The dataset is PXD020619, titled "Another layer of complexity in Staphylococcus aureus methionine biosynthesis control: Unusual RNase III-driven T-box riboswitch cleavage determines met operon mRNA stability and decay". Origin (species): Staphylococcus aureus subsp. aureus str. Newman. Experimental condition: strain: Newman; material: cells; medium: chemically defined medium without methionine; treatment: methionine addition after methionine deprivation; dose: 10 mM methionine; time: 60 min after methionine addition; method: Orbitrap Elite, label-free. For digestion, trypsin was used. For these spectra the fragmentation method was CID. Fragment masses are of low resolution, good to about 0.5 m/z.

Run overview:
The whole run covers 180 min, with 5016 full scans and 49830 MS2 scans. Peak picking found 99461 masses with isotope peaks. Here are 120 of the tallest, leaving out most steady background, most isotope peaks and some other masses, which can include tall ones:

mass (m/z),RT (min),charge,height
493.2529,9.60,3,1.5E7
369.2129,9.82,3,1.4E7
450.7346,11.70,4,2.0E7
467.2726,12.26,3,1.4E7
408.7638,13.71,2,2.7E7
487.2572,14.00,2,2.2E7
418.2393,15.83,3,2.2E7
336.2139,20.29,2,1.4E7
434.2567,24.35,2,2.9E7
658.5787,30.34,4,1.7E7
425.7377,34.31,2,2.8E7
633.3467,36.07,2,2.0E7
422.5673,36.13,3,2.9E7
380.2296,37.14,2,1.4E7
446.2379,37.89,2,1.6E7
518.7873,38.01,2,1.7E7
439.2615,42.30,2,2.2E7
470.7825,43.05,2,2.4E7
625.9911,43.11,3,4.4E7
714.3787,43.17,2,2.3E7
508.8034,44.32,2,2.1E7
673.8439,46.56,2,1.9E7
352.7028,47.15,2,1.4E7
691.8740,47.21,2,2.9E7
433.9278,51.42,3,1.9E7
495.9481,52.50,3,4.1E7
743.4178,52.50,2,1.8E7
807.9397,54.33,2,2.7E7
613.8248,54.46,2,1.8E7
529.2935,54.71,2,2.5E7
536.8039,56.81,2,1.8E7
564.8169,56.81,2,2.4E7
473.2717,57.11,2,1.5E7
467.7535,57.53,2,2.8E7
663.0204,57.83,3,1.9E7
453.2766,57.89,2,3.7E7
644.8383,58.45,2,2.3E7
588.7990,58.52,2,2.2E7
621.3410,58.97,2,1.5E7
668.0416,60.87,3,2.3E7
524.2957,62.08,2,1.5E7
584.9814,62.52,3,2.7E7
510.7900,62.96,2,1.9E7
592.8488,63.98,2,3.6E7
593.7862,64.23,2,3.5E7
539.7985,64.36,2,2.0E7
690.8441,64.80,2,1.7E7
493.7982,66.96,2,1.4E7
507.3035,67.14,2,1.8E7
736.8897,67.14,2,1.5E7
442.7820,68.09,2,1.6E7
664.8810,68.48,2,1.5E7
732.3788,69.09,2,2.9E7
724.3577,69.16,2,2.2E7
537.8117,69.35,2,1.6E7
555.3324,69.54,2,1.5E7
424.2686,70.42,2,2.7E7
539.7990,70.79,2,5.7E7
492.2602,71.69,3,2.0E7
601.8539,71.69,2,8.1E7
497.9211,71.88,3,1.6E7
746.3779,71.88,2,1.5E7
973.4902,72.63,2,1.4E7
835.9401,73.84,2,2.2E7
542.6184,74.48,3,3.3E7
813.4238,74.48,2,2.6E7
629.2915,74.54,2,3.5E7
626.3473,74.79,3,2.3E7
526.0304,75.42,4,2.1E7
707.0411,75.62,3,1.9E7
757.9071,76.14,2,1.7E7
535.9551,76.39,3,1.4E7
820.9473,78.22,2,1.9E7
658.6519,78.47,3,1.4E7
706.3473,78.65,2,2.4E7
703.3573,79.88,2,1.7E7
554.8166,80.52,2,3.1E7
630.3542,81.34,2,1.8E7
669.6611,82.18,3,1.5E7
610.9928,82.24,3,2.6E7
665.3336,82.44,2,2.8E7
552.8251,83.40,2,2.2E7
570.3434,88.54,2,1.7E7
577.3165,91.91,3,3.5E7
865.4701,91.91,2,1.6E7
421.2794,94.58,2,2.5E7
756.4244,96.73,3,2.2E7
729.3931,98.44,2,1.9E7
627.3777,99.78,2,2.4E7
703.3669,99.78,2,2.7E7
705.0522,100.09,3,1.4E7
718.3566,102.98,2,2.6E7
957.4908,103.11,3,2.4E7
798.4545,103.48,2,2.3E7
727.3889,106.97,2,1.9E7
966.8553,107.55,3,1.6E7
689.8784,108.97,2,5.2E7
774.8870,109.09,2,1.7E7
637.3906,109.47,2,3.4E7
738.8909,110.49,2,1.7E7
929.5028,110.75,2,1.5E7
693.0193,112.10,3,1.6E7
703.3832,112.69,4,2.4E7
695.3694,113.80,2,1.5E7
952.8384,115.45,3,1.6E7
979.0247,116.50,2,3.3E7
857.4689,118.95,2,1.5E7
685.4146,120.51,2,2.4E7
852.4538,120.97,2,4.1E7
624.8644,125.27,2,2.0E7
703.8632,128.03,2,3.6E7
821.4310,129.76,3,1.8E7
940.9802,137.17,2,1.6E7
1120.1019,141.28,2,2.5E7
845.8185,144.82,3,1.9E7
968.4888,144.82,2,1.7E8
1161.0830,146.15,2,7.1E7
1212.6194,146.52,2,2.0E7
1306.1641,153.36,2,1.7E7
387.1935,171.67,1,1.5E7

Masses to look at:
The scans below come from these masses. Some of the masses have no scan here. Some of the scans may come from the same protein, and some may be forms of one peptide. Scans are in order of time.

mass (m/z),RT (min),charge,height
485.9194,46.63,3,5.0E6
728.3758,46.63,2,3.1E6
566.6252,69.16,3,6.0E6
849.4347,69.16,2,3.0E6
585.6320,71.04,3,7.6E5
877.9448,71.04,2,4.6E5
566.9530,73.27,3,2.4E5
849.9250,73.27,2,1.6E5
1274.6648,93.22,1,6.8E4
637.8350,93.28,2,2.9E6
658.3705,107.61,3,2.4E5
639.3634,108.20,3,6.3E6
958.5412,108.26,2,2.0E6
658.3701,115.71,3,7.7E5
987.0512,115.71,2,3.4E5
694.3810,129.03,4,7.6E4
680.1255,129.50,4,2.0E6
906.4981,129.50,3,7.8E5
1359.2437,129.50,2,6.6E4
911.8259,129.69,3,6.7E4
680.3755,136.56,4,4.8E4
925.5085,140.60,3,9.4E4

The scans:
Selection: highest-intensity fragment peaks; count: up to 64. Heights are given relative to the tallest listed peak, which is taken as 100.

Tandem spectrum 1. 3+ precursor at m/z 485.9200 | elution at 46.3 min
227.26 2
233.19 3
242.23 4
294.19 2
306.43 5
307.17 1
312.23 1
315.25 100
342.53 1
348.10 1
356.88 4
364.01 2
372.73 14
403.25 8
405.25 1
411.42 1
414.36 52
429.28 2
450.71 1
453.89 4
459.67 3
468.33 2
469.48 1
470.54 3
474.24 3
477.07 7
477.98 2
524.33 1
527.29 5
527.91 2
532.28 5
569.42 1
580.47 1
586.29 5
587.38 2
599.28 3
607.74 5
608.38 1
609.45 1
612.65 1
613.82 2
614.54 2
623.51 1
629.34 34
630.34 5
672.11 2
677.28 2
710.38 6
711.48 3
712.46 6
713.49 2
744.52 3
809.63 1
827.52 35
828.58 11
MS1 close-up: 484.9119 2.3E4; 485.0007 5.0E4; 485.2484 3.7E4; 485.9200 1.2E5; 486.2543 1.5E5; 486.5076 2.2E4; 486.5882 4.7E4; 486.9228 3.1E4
Possible identities:
#1 IKVEELDPENNR, probability 0.99
Source protein: Small ribosomal subunit protein bS1 (rpsA, Q99U14)
Fragment assignments:
242.23  b2
315.25  y5²⁺
356.88  b6²⁺
372.73  y6²⁺
403.25  y3
414.36  b7²⁺
429.28  y7²⁺
527.29  b9²⁺
532.28  y4
607.74  y10²⁺
629.34  y5
630.34  y5 iso1
712.46  b6
713.49  b6 iso1
744.52  y6
827.52  b7
828.58  b7 iso1

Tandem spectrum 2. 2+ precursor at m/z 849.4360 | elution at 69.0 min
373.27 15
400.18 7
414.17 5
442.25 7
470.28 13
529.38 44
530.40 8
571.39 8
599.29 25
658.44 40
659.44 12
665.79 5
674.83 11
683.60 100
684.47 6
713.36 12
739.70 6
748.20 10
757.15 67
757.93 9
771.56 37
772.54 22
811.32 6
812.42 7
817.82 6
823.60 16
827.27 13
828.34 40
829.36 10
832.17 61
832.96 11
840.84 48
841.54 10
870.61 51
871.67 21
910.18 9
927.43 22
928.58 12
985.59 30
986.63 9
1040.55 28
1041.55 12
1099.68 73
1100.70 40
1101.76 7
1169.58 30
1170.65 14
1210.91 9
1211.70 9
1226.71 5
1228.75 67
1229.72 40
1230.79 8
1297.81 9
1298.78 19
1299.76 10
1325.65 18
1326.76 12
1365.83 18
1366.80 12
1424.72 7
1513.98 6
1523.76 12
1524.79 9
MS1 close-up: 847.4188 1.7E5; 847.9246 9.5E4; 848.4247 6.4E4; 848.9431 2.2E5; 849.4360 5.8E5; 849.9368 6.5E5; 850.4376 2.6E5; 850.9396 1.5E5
Possible identities:
#1 GQFHENDVIEGVVVR, probability 0.99
Source protein: Small ribosomal subunit protein bS1 (rpsA, Q99U14)
Fragment assignments:
373.27  y3
442.25  a4
470.28  b4
529.38  y5
530.40  y5 iso1
571.39  a5
599.29  b5
658.44  y6
659.44  y6 iso1
683.60  y12²⁺
713.36  b6
757.15  y13²⁺
771.56  y7
772.54  y7 iso1
811.32  b7-NH3
828.34  b7
829.36  b7 iso1
840.84  parent-H2O²⁺
870.61  y8
871.67  y8 iso1
927.43  b8
928.58  b8 iso1
985.59  y9
986.63  y9 iso1
1040.55  b9
1041.55  b9 iso1
1099.68  y10
1100.70  y10 iso1
1169.58  b10
1170.65  b10 iso1
1226.71  b11
1228.75  y11
1229.72  y11 iso1
1325.65  b12
1326.76  b12 iso1
1365.83  y12
1366.80  y12 iso1
1424.72  b13
1523.76  b14
1524.79  b14 iso1

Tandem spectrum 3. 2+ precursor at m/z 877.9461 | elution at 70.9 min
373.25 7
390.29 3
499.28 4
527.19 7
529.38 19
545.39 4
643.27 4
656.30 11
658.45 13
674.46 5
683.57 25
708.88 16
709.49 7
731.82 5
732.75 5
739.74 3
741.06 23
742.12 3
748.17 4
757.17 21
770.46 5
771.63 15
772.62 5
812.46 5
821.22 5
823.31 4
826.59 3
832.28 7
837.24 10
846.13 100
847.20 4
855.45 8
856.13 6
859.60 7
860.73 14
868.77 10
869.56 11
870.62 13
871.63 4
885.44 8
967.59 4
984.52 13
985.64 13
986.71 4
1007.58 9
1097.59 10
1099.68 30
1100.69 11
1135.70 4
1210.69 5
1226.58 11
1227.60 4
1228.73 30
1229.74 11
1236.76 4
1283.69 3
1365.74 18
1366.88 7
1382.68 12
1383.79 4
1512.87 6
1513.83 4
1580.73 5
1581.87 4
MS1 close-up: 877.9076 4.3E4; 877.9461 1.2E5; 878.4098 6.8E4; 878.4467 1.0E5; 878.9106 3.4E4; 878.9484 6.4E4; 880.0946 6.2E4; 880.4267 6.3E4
Relative to scan 2, this peptide measures about 57.02 Da heavier. Recurring here: scan 2's y7, y8, y9, y10, y11, y12, y12²⁺ and y13²⁺. Moved by the same mass: that scan's b4 to 527.19, b5 to 656.30, b6 to 770.46, b7 to 885.44, b8 to 984.52.
Possible identities:
#1 (cam)-GQFHENDVIEGVVVR, probability 0.85
Source protein: Small ribosomal subunit protein bS1 (rpsA, Q99U14)
Fragment assignments:
390.29  b3
499.28  a4
527.19  b4
529.38  y5
656.30  b5
658.45  y6
674.46  y12-H2O²⁺
683.57  y12²⁺
757.17  y13²⁺
770.46  b6
771.63  y7
772.62  y7 iso1
821.22  y14²⁺
868.77  parent-H2O²⁺
870.62  y8
871.63  y8 iso1
885.44  b7
984.52  b8
985.64  y9
986.71  y9 iso1
1097.59  b9
1099.68  y10
1100.69  y10 iso1
1210.69  y11-H2O
1226.58  b10
1227.60  b10 iso1
1228.73  y11
1229.74  y11 iso1
1283.69  b11
1365.74  y12
1366.88  y12 iso1
1382.68  b12
1383.79  b12 iso1
1512.87  y13
1513.83  y13 iso1
1580.73  b14
1581.87  b14 iso1

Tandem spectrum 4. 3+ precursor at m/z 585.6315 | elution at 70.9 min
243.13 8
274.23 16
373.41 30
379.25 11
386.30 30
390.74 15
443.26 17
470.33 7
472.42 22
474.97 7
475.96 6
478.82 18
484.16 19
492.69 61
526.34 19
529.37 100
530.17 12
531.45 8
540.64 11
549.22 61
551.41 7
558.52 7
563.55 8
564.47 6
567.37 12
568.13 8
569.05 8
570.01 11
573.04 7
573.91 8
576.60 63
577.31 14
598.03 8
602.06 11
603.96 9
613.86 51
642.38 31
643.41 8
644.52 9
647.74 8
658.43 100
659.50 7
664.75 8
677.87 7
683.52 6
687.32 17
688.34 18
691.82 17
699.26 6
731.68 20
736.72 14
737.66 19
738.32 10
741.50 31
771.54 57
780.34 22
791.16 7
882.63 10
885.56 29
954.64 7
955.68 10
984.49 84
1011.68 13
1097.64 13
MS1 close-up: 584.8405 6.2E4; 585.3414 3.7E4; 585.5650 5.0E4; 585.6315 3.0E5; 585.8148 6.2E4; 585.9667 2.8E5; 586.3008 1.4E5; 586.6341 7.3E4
Possible identities:
#1 (cam)-GQFHENDVIEGVVVR, probability 0.40
#2 GQFHEND(cam)VIEGVVVR, probability 0.10
#3 GQFHE(cam)NDVIEGVVVR, probability 0.05
The peaks do not settle the modification site.
Source protein: Small ribosomal subunit protein bS1 (rpsA, Q99U14), if the peptide is right
Fragment assignments for the first candidate:
243.13  b2
274.23  y2
373.41  y3
386.30  y7²⁺
443.26  b7²⁺
472.42  y4
492.69  b8²⁺
529.37  y5
549.22  b9²⁺
613.86  b10²⁺
642.38  b11²⁺
658.43  y6
659.50  y6 iso1
691.82  b12²⁺
741.50  b13²⁺
771.54  y7
791.16  b14²⁺
885.56  b7
984.49  b8
1097.64  b9

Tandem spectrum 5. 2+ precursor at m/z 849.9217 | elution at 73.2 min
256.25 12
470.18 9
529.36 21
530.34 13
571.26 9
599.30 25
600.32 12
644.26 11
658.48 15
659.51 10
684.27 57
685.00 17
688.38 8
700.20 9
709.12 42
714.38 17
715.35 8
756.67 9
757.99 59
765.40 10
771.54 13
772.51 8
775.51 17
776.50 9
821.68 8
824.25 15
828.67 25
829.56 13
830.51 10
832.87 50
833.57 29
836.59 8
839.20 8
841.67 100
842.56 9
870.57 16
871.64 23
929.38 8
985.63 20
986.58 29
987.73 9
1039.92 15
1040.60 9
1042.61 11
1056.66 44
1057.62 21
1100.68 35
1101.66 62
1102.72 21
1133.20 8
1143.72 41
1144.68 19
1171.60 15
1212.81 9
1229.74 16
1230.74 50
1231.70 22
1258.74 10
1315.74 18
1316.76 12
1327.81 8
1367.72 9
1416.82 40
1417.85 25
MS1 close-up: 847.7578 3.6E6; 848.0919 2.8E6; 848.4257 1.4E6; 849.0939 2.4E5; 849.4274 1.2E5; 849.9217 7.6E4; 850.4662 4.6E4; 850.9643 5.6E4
Against scan 2, the neutral mass is about 0.97 Da heavier. Shared peaks include scan 2's b4, b5, y5, y6, y7, y8 and y9.
Possible identities:
#1 GQFHEN(deam)DVIEGVVVR, probability 0.85
Source protein: Small ribosomal subunit protein bS1 (rpsA, Q99U14)
Fragment assignments:
256.25  y2-H2O
470.18  b4
529.36  y5
571.26  a5
599.30  b5
600.32  b5 iso1
658.48  y6
684.27  y12²⁺
714.38  b6
715.35  b6 iso1
771.54  y7
772.51  y7 iso1
821.68  y14²⁺
870.57  y8
985.63  y9
1100.68  y10
1229.74  y11

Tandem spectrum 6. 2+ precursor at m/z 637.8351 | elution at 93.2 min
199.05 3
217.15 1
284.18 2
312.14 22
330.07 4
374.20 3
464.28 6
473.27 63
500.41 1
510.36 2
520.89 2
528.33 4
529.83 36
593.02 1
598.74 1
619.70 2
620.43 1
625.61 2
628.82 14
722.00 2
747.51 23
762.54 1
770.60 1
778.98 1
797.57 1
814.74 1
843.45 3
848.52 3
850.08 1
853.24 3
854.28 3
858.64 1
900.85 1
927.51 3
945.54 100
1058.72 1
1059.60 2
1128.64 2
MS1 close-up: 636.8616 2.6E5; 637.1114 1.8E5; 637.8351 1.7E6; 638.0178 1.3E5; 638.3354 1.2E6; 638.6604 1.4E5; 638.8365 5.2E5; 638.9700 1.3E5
Possible identities:
#1 DTLPTPFENIK, probability 0.99
Source protein: Small ribosomal subunit protein bS1 (rpsA, Q99U14)
Fragment assignments:
199.05  b2-H2O
217.15  b2
312.14  b3-H2O
464.28  y8-H2O²⁺
473.27  y8²⁺
510.36  b5-H2O
528.33  b5
529.83  y9²⁺
628.82  parent-H2O²⁺
747.51  y6
848.52  y7
927.51  y8-H2O
945.54  y8
1128.64  b10

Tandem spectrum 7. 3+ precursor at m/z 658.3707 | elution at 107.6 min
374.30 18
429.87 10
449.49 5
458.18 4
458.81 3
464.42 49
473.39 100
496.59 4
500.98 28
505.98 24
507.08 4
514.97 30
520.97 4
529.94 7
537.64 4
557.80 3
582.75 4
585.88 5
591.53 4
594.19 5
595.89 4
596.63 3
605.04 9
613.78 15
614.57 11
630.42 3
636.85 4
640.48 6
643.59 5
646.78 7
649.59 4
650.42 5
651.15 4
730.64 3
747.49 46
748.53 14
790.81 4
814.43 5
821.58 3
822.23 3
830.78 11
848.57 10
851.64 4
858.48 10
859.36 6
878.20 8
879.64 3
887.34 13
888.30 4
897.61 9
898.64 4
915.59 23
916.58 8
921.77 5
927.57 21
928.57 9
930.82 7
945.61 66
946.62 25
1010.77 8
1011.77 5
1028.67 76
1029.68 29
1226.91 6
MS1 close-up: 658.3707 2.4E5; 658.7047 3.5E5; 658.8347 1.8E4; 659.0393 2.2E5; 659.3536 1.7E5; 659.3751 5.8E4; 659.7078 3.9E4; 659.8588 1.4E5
Possible identities:
#1 ISLSIK(cam)DTLPTPFENIK, probability 0.35
#2 (cam)-ISLSIKDTLPTPFENIK, probability 0.20
#3 ISLSIKD(cam)TLPTPFENIK, probability 0.15
The peaks do not settle the modification site.
Source protein: Small ribosomal subunit protein bS1 (rpsA, Q99U14), if the peptide is right
Fragment assignments for the first candidate:
374.30  y3
464.42  y8-H2O²⁺
473.39  y8²⁺
505.98  b9-H2O²⁺
514.97  b9²⁺
529.94  y9²⁺
605.04  b11-H2O²⁺
613.78  b11²⁺
650.42  y5
747.49  y6
748.53  y6 iso1
830.78  y14²⁺
848.57  y7
887.34  y15²⁺
897.61  b8-H2O
898.64  b8-H2O iso1
915.59  b8
916.58  b8 iso1
927.57  y8-H2O
928.57  y8-H2O iso1
930.82  y16²⁺
945.61  y8
946.62  y8 iso1
1028.67  b9
1029.68  b9 iso1
1226.91  b11

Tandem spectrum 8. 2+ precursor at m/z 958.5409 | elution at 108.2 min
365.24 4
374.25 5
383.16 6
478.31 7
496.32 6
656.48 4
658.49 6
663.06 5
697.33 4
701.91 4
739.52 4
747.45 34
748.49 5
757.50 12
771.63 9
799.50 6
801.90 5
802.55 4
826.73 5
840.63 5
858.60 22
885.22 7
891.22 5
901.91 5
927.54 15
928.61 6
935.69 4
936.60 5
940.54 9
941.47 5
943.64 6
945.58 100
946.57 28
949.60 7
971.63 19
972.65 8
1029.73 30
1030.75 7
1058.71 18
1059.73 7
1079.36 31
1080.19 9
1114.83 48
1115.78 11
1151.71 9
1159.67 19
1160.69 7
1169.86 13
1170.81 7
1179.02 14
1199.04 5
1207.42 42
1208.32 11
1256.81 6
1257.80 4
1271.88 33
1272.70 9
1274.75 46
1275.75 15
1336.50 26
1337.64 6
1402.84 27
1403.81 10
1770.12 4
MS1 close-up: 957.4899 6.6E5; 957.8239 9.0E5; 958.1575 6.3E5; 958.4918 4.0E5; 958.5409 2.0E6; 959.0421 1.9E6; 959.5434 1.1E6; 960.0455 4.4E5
Against scan 6, the neutral mass is about 641.41 Da heavier. Recurring here: scan 6's y6 and y8. Shifted by that mass: scan 6's b2 to 858.60 (b8 here), b5 to 1169.86 (b11 here), b10 to 1770.12 (b16 here).
Possible identities:
#1 ISLSIKDTLPTPFENIK, probability 0.99
Source protein: Small ribosomal subunit protein bS1 (rpsA, Q99U14)
Fragment assignments:
374.25  y3
383.16  b4-H2O
496.32  b5-H2O
701.91  y12²⁺
739.52  b7-H2O
747.45  y6
748.49  y6 iso1
757.50  b7
840.63  b8-H2O
858.60  b8
927.54  y8-H2O
943.64  a9
945.58  y8
946.57  y8 iso1
949.60  parent-H2O²⁺
971.63  b9
972.65  b9 iso1
1058.71  y9
1059.73  y9 iso1
1151.71  b11-H2O
1159.67  y10
1160.69  y10 iso1
1169.86  b11
1170.81  b11 iso1
1256.81  y11-H2O
1274.75  y11
1275.75  y11 iso1
1402.84  y12
1403.81  y12 iso1
1770.12  b16

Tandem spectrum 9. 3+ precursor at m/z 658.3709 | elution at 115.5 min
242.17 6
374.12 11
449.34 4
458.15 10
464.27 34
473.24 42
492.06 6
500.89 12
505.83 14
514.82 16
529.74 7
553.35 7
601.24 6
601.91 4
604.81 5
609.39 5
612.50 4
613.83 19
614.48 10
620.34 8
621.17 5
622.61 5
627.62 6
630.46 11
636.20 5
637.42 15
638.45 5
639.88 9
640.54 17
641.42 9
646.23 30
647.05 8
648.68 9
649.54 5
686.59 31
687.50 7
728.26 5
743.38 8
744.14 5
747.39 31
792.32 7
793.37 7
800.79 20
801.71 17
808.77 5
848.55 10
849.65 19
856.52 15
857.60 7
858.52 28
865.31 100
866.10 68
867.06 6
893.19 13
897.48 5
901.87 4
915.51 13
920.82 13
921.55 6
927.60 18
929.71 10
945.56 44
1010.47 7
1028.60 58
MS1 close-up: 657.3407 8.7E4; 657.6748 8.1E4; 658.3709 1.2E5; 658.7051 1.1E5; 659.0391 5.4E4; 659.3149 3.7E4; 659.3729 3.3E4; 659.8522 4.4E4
Against scan 8, the neutral mass is about 57.02 Da heavier. Recurring here: scan 8's y3, y6 and y8. Shifted by that mass: scan 8's b8 to 915.51, b9 to 1028.60.
Possible identities:
#1 (cam)-ISLSIKDTLPTPFENIK, probability 0.80
Source protein: Small ribosomal subunit protein bS1 (rpsA, Q99U14), if the peptide is right
Fragment assignments:
242.17  y2-H2O
374.12  y3
458.15  b4 or b8²⁺
464.27  y8-H2O²⁺
473.24  y8²⁺
505.83  b9-H2O²⁺
514.82  b9²⁺
553.35  b5-H2O
613.83  b11²⁺
747.39  y6
800.79  b14²⁺
848.55  y7
858.52  y15²⁺
893.19  y16-H2O²⁺
897.48  b8-H2O
915.51  b8
945.56  y8
1028.60  b9

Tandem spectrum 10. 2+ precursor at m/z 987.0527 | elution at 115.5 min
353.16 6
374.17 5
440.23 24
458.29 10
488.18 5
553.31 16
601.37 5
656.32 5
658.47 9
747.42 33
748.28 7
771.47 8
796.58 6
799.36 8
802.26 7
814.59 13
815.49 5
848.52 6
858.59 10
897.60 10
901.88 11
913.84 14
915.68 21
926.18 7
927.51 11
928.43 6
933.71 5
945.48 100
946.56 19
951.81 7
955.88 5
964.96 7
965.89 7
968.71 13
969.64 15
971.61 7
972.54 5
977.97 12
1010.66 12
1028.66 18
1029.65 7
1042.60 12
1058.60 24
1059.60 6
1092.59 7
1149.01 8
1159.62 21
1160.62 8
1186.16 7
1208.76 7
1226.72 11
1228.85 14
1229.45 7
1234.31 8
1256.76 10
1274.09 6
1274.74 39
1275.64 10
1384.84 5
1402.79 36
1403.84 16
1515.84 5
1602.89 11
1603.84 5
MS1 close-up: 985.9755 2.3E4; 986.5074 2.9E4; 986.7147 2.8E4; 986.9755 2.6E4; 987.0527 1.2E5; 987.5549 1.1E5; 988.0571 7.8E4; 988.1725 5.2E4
Against scan 8, the neutral mass is about 57.02 Da heavier. Shared peaks include that scan's y3, y6, y8, y9, y10, y11 and y12. Moved by the same mass: that scan's b7 to 814.59, b8 to 915.68, b9 to 1028.66, b11 to 1226.72.
Possible identities:
#1 (cam)-ISLSIKDTLPTPFENIK, probability 0.80
Source protein: Small ribosomal subunit protein bS1 (rpsA, Q99U14), if the peptide is right
Fragment assignments:
353.16  b3-H2O
374.17  y3
440.23  b4-H2O
458.29  b4
553.31  b5-H2O
747.42  y6
748.28  y6 iso1
796.58  b7-H2O
814.59  b7
815.49  b7 iso1
848.52  y7
858.59  y15²⁺
897.60  b8-H2O
901.88  y16²⁺
915.68  b8
927.51  y8-H2O
945.48  y8
946.56  y8 iso1
977.97  parent-H2O²⁺
1010.66  b9-H2O
1028.66  b9
1029.65  b9 iso1
1058.60  y9
1059.60  y9 iso1
1159.62  y10
1160.62  y10 iso1
1208.76  b11-H2O
1226.72  b11
1256.76  y11-H2O
1274.74  y11
1275.64  y11 iso1
1384.84  y12-H2O
1402.79  y12
1403.84  y12 iso1
1515.84  y13
1602.89  y14
1603.84  y14 iso1

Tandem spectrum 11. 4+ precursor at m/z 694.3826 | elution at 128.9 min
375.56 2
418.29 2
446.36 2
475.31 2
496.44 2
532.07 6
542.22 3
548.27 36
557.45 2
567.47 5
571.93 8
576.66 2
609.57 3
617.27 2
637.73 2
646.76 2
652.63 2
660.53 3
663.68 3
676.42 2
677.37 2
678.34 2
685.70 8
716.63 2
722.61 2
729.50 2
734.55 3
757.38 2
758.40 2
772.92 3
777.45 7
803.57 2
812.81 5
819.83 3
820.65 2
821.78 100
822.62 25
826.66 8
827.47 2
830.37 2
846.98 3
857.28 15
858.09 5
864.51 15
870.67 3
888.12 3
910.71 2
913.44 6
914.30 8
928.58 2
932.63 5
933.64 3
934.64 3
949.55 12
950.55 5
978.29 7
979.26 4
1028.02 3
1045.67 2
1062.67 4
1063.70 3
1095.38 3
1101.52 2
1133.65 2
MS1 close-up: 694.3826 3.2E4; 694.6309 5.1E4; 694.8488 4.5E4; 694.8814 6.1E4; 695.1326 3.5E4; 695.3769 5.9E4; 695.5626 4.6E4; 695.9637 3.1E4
Possible identities:
#1 LANFGAFVEIAPGVQGLVHISEIAH(cam)K, probability 0.15
#2 LANFGAFVEIAPGVQGLVH(cam)ISEIAHK, probability 0.15
The peaks do not settle the modification site.
Source protein: Small ribosomal subunit protein bS1 (rpsA, Q99U14), if the peptide is right
Fragment assignments for the first candidate:
446.36  b4
548.27  y15³⁺
571.93  y16³⁺
772.92  y14²⁺
821.78  y15²⁺
857.28  y16²⁺
864.51  y24³⁺
949.55  b9
950.55  b9 iso1
978.29  y18²⁺
1062.67  b10
1063.70  b10 iso1
1133.65  b11

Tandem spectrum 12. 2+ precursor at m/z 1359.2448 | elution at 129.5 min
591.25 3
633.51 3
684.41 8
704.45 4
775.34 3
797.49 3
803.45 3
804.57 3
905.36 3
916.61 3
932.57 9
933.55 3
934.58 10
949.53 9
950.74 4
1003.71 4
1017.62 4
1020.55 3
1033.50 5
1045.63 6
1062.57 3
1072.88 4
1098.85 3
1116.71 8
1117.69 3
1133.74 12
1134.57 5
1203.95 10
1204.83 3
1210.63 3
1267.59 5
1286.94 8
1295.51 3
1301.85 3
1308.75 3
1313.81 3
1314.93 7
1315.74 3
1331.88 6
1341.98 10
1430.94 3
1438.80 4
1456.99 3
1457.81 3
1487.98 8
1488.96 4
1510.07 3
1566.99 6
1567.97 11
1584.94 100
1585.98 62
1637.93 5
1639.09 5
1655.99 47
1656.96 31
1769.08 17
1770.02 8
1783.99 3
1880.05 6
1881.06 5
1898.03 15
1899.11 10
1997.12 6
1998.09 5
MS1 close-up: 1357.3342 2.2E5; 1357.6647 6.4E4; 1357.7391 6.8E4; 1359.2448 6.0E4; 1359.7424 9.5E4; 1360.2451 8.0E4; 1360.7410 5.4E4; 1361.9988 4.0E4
Possible identities:
#1 LANFGAFVEIAPGVQGLVHISEIAHK, probability 0.99
Source protein: Small ribosomal subunit protein bS1 (rpsA, Q99U14)
Fragment assignments:
684.41  y6
704.45  b7-NH3
797.49  y7
803.45  b8-NH3
916.61  y8-H2O
932.57  b9-NH3
933.55  b9-NH3 iso1
934.58  y8
949.53  b9
1033.50  y9
1045.63  b10-NH3
1062.57  b10
1072.88  y20²⁺
1116.71  b11-NH3
1117.69  b11-NH3 iso1
1133.74  b11
1134.57  b11 iso1
1313.81  y12-H2O
1331.88  y12
1430.94  y13
1487.98  y14
1488.96  y14 iso1
1566.99  y15-H2O
1567.97  y15-NH3
1584.94  y15
1585.98  y15 iso1
1637.93  y16-H2O
1639.09  y16-H2O iso1
1655.99  y16
1656.96  y16 iso1
1769.08  y17
1770.02  y17 iso1
1783.99  b18
1880.05  y18-H2O
1898.03  y18
1899.11  y18 iso1
1997.12  y19
1998.09  y19 iso1

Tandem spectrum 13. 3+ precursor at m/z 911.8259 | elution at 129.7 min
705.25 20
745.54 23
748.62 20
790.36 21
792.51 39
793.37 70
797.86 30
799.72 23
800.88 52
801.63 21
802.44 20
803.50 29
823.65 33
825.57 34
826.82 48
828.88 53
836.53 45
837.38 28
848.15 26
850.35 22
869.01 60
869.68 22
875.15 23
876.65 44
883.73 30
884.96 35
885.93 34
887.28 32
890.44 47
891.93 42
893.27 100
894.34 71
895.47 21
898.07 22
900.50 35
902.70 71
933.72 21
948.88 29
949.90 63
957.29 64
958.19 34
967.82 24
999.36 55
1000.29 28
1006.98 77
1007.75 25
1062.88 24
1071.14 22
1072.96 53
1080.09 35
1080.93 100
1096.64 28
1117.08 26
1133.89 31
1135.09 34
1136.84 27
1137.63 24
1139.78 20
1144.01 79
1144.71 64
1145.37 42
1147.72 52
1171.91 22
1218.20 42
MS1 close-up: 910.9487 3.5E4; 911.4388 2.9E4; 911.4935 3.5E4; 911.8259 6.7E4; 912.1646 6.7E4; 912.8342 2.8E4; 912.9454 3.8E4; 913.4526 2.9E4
Possible identities:
#1 LANFGAFVEIAP(ox)GVQGLVHISEIAHK, probability 0.35
Source protein: Small ribosomal subunit protein bS1 (rpsA, Q99U14), if the peptide is right
Fragment assignments:
800.88  y15²⁺
803.50  b8-NH3
836.53  y16²⁺
893.27  y17²⁺
900.50  b18²⁺
1006.98  y19²⁺
1080.93  y20²⁺
1133.89  b22²⁺
1144.71  y22²⁺
1218.20  y23²⁺

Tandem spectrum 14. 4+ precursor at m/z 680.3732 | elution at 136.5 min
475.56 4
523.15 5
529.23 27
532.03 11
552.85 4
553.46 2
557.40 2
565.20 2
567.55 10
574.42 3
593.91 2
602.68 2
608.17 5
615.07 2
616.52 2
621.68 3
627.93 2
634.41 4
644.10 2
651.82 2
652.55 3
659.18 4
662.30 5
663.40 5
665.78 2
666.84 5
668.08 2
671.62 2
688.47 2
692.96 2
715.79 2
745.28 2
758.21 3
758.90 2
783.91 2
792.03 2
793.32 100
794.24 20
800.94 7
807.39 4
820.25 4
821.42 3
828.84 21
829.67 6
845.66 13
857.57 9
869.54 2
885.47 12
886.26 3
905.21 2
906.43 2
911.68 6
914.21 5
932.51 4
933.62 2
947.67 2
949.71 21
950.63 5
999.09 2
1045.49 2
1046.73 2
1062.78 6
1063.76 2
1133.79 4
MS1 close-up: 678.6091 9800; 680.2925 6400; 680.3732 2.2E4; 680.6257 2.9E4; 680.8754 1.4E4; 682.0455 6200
Relative to scan 12, the neutral mass is about 0.99 Da heavier. The peaks in common include that scan's b9, b10 and b11.
Possible identities:
#1 LANFGAFVEIAPGVQ(deam)GLVHISEIAHK, probability 0.55
#2 LAN(deam)FGAFVEIAPGVQGLVHISEIAHK, probability 0.15
#3 LANFGAFVEIAPGVQGLVHISEIAHK selected as M+1, probability 0.10
Source protein: Small ribosomal subunit protein bS1 (rpsA, Q99U14), if the peptide is right
Fragment assignments for the first candidate:
532.03  b10²⁺
557.40  b6-NH3
567.55  b11²⁺
574.42  b6
745.28  y14²⁺
793.32  y15²⁺
828.84  y16²⁺
845.66  y24³⁺
885.47  y17²⁺
949.71  b9
950.63  b9 iso1
1062.78  b10
1063.76  b10 iso1
1133.79  b11

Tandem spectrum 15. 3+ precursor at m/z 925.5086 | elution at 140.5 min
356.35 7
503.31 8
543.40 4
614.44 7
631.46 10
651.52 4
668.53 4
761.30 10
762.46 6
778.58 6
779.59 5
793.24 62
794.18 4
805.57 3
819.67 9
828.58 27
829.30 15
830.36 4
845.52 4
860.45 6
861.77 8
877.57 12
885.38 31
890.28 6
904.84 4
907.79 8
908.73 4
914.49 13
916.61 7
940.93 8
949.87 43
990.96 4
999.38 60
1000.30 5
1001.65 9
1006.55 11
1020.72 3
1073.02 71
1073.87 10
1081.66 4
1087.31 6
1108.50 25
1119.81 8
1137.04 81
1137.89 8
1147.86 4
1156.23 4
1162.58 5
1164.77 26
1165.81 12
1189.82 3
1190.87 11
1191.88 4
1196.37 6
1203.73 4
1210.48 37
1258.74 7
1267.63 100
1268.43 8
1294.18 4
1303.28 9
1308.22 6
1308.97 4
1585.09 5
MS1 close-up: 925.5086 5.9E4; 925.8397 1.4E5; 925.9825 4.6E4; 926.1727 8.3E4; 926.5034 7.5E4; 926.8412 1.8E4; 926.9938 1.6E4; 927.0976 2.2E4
Possible identities:
#1 (cam)-LANFGAFVEIAPGVQGLVHISEIAHK, probability 0.30
Source protein: Small ribosomal subunit protein bS1 (rpsA, Q99U14), if the peptide is right
Fragment assignments:
356.35  b3
503.31  b4
543.40  b5-NH3
614.44  b6-NH3
631.46  b6
761.30  b7-NH3
762.46  b7-NH3 iso1
778.58  b7
793.24  y15²⁺
819.67  y16-H2O²⁺
828.58  y16²⁺
860.45  b8-NH3
877.57  b8
885.38  y17²⁺
916.61  y8-H2O
949.87  y18²⁺
999.38  y19²⁺
1006.55  b9
1073.02  y20²⁺
1108.50  y21²⁺
1119.81  b10
1137.04  y22²⁺
1190.87  b11
1191.88  b11 iso1
1203.73  y11
1210.48  y23²⁺
1267.63  y24²⁺
1585.09  y15

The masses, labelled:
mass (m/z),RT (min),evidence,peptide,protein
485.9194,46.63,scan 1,IKVEELDPENNR,rpsA
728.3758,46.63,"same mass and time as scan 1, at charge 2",IKVEELDPENNR,rpsA
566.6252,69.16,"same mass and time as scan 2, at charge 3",GQFHENDVIEGVVVR,rpsA
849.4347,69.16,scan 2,GQFHENDVIEGVVVR,rpsA
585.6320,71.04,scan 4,(cam)-GQFHENDVIEGVVVR (only a guess),"rpsA, if the peptide is right"
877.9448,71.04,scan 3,(cam)-GQFHENDVIEGVVVR,rpsA
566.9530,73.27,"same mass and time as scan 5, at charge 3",GQFHEN(deam)DVIEGVVVR,rpsA
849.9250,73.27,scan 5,GQFHEN(deam)DVIEGVVVR,rpsA
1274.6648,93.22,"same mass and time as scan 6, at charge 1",DTLPTPFENIK,rpsA
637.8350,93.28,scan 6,DTLPTPFENIK,rpsA
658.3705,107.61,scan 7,ISLSIK(cam)DTLPTPFENIK (only a guess),"rpsA, if the peptide is right"
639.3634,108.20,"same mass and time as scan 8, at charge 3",ISLSIKDTLPTPFENIK,rpsA
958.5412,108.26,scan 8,ISLSIKDTLPTPFENIK,rpsA
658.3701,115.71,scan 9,(cam)-ISLSIKDTLPTPFENIK (uncertain),"rpsA, if the peptide is right"
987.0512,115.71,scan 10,(cam)-ISLSIKDTLPTPFENIK (uncertain),"rpsA, if the peptide is right"
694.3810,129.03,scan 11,LANFGAFVEIAPGVQGLVHISEIAH(cam)K (only a guess),"rpsA, if the peptide is right"
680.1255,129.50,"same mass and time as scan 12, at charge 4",LANFGAFVEIAPGVQGLVHISEIAHK,rpsA
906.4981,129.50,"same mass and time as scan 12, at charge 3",LANFGAFVEIAPGVQGLVHISEIAHK,rpsA
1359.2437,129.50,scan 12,LANFGAFVEIAPGVQGLVHISEIAHK,rpsA
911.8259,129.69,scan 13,LANFGAFVEIAP(ox)GVQGLVHISEIAHK (only a guess),"rpsA, if the peptide is right"
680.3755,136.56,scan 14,LANFGAFVEIAPGVQ(deam)GLVHISEIAHK (uncertain),"rpsA, if the peptide is right"
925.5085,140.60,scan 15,(cam)-LANFGAFVEIAPGVQGLVHISEIAHK (only a guess),"rpsA, if the peptide is right"

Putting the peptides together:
- Scans 1, 2, 3, 5, 6, 8 and 12: 5 peptides of Small ribosomal subunit protein bS1 (rpsA, Q99U14). These scans cover residues 156-167 and 257-314 of its 391 residues. Scans 4, 7, 9, 10, 11, 13, 14 and 15 may belong here too.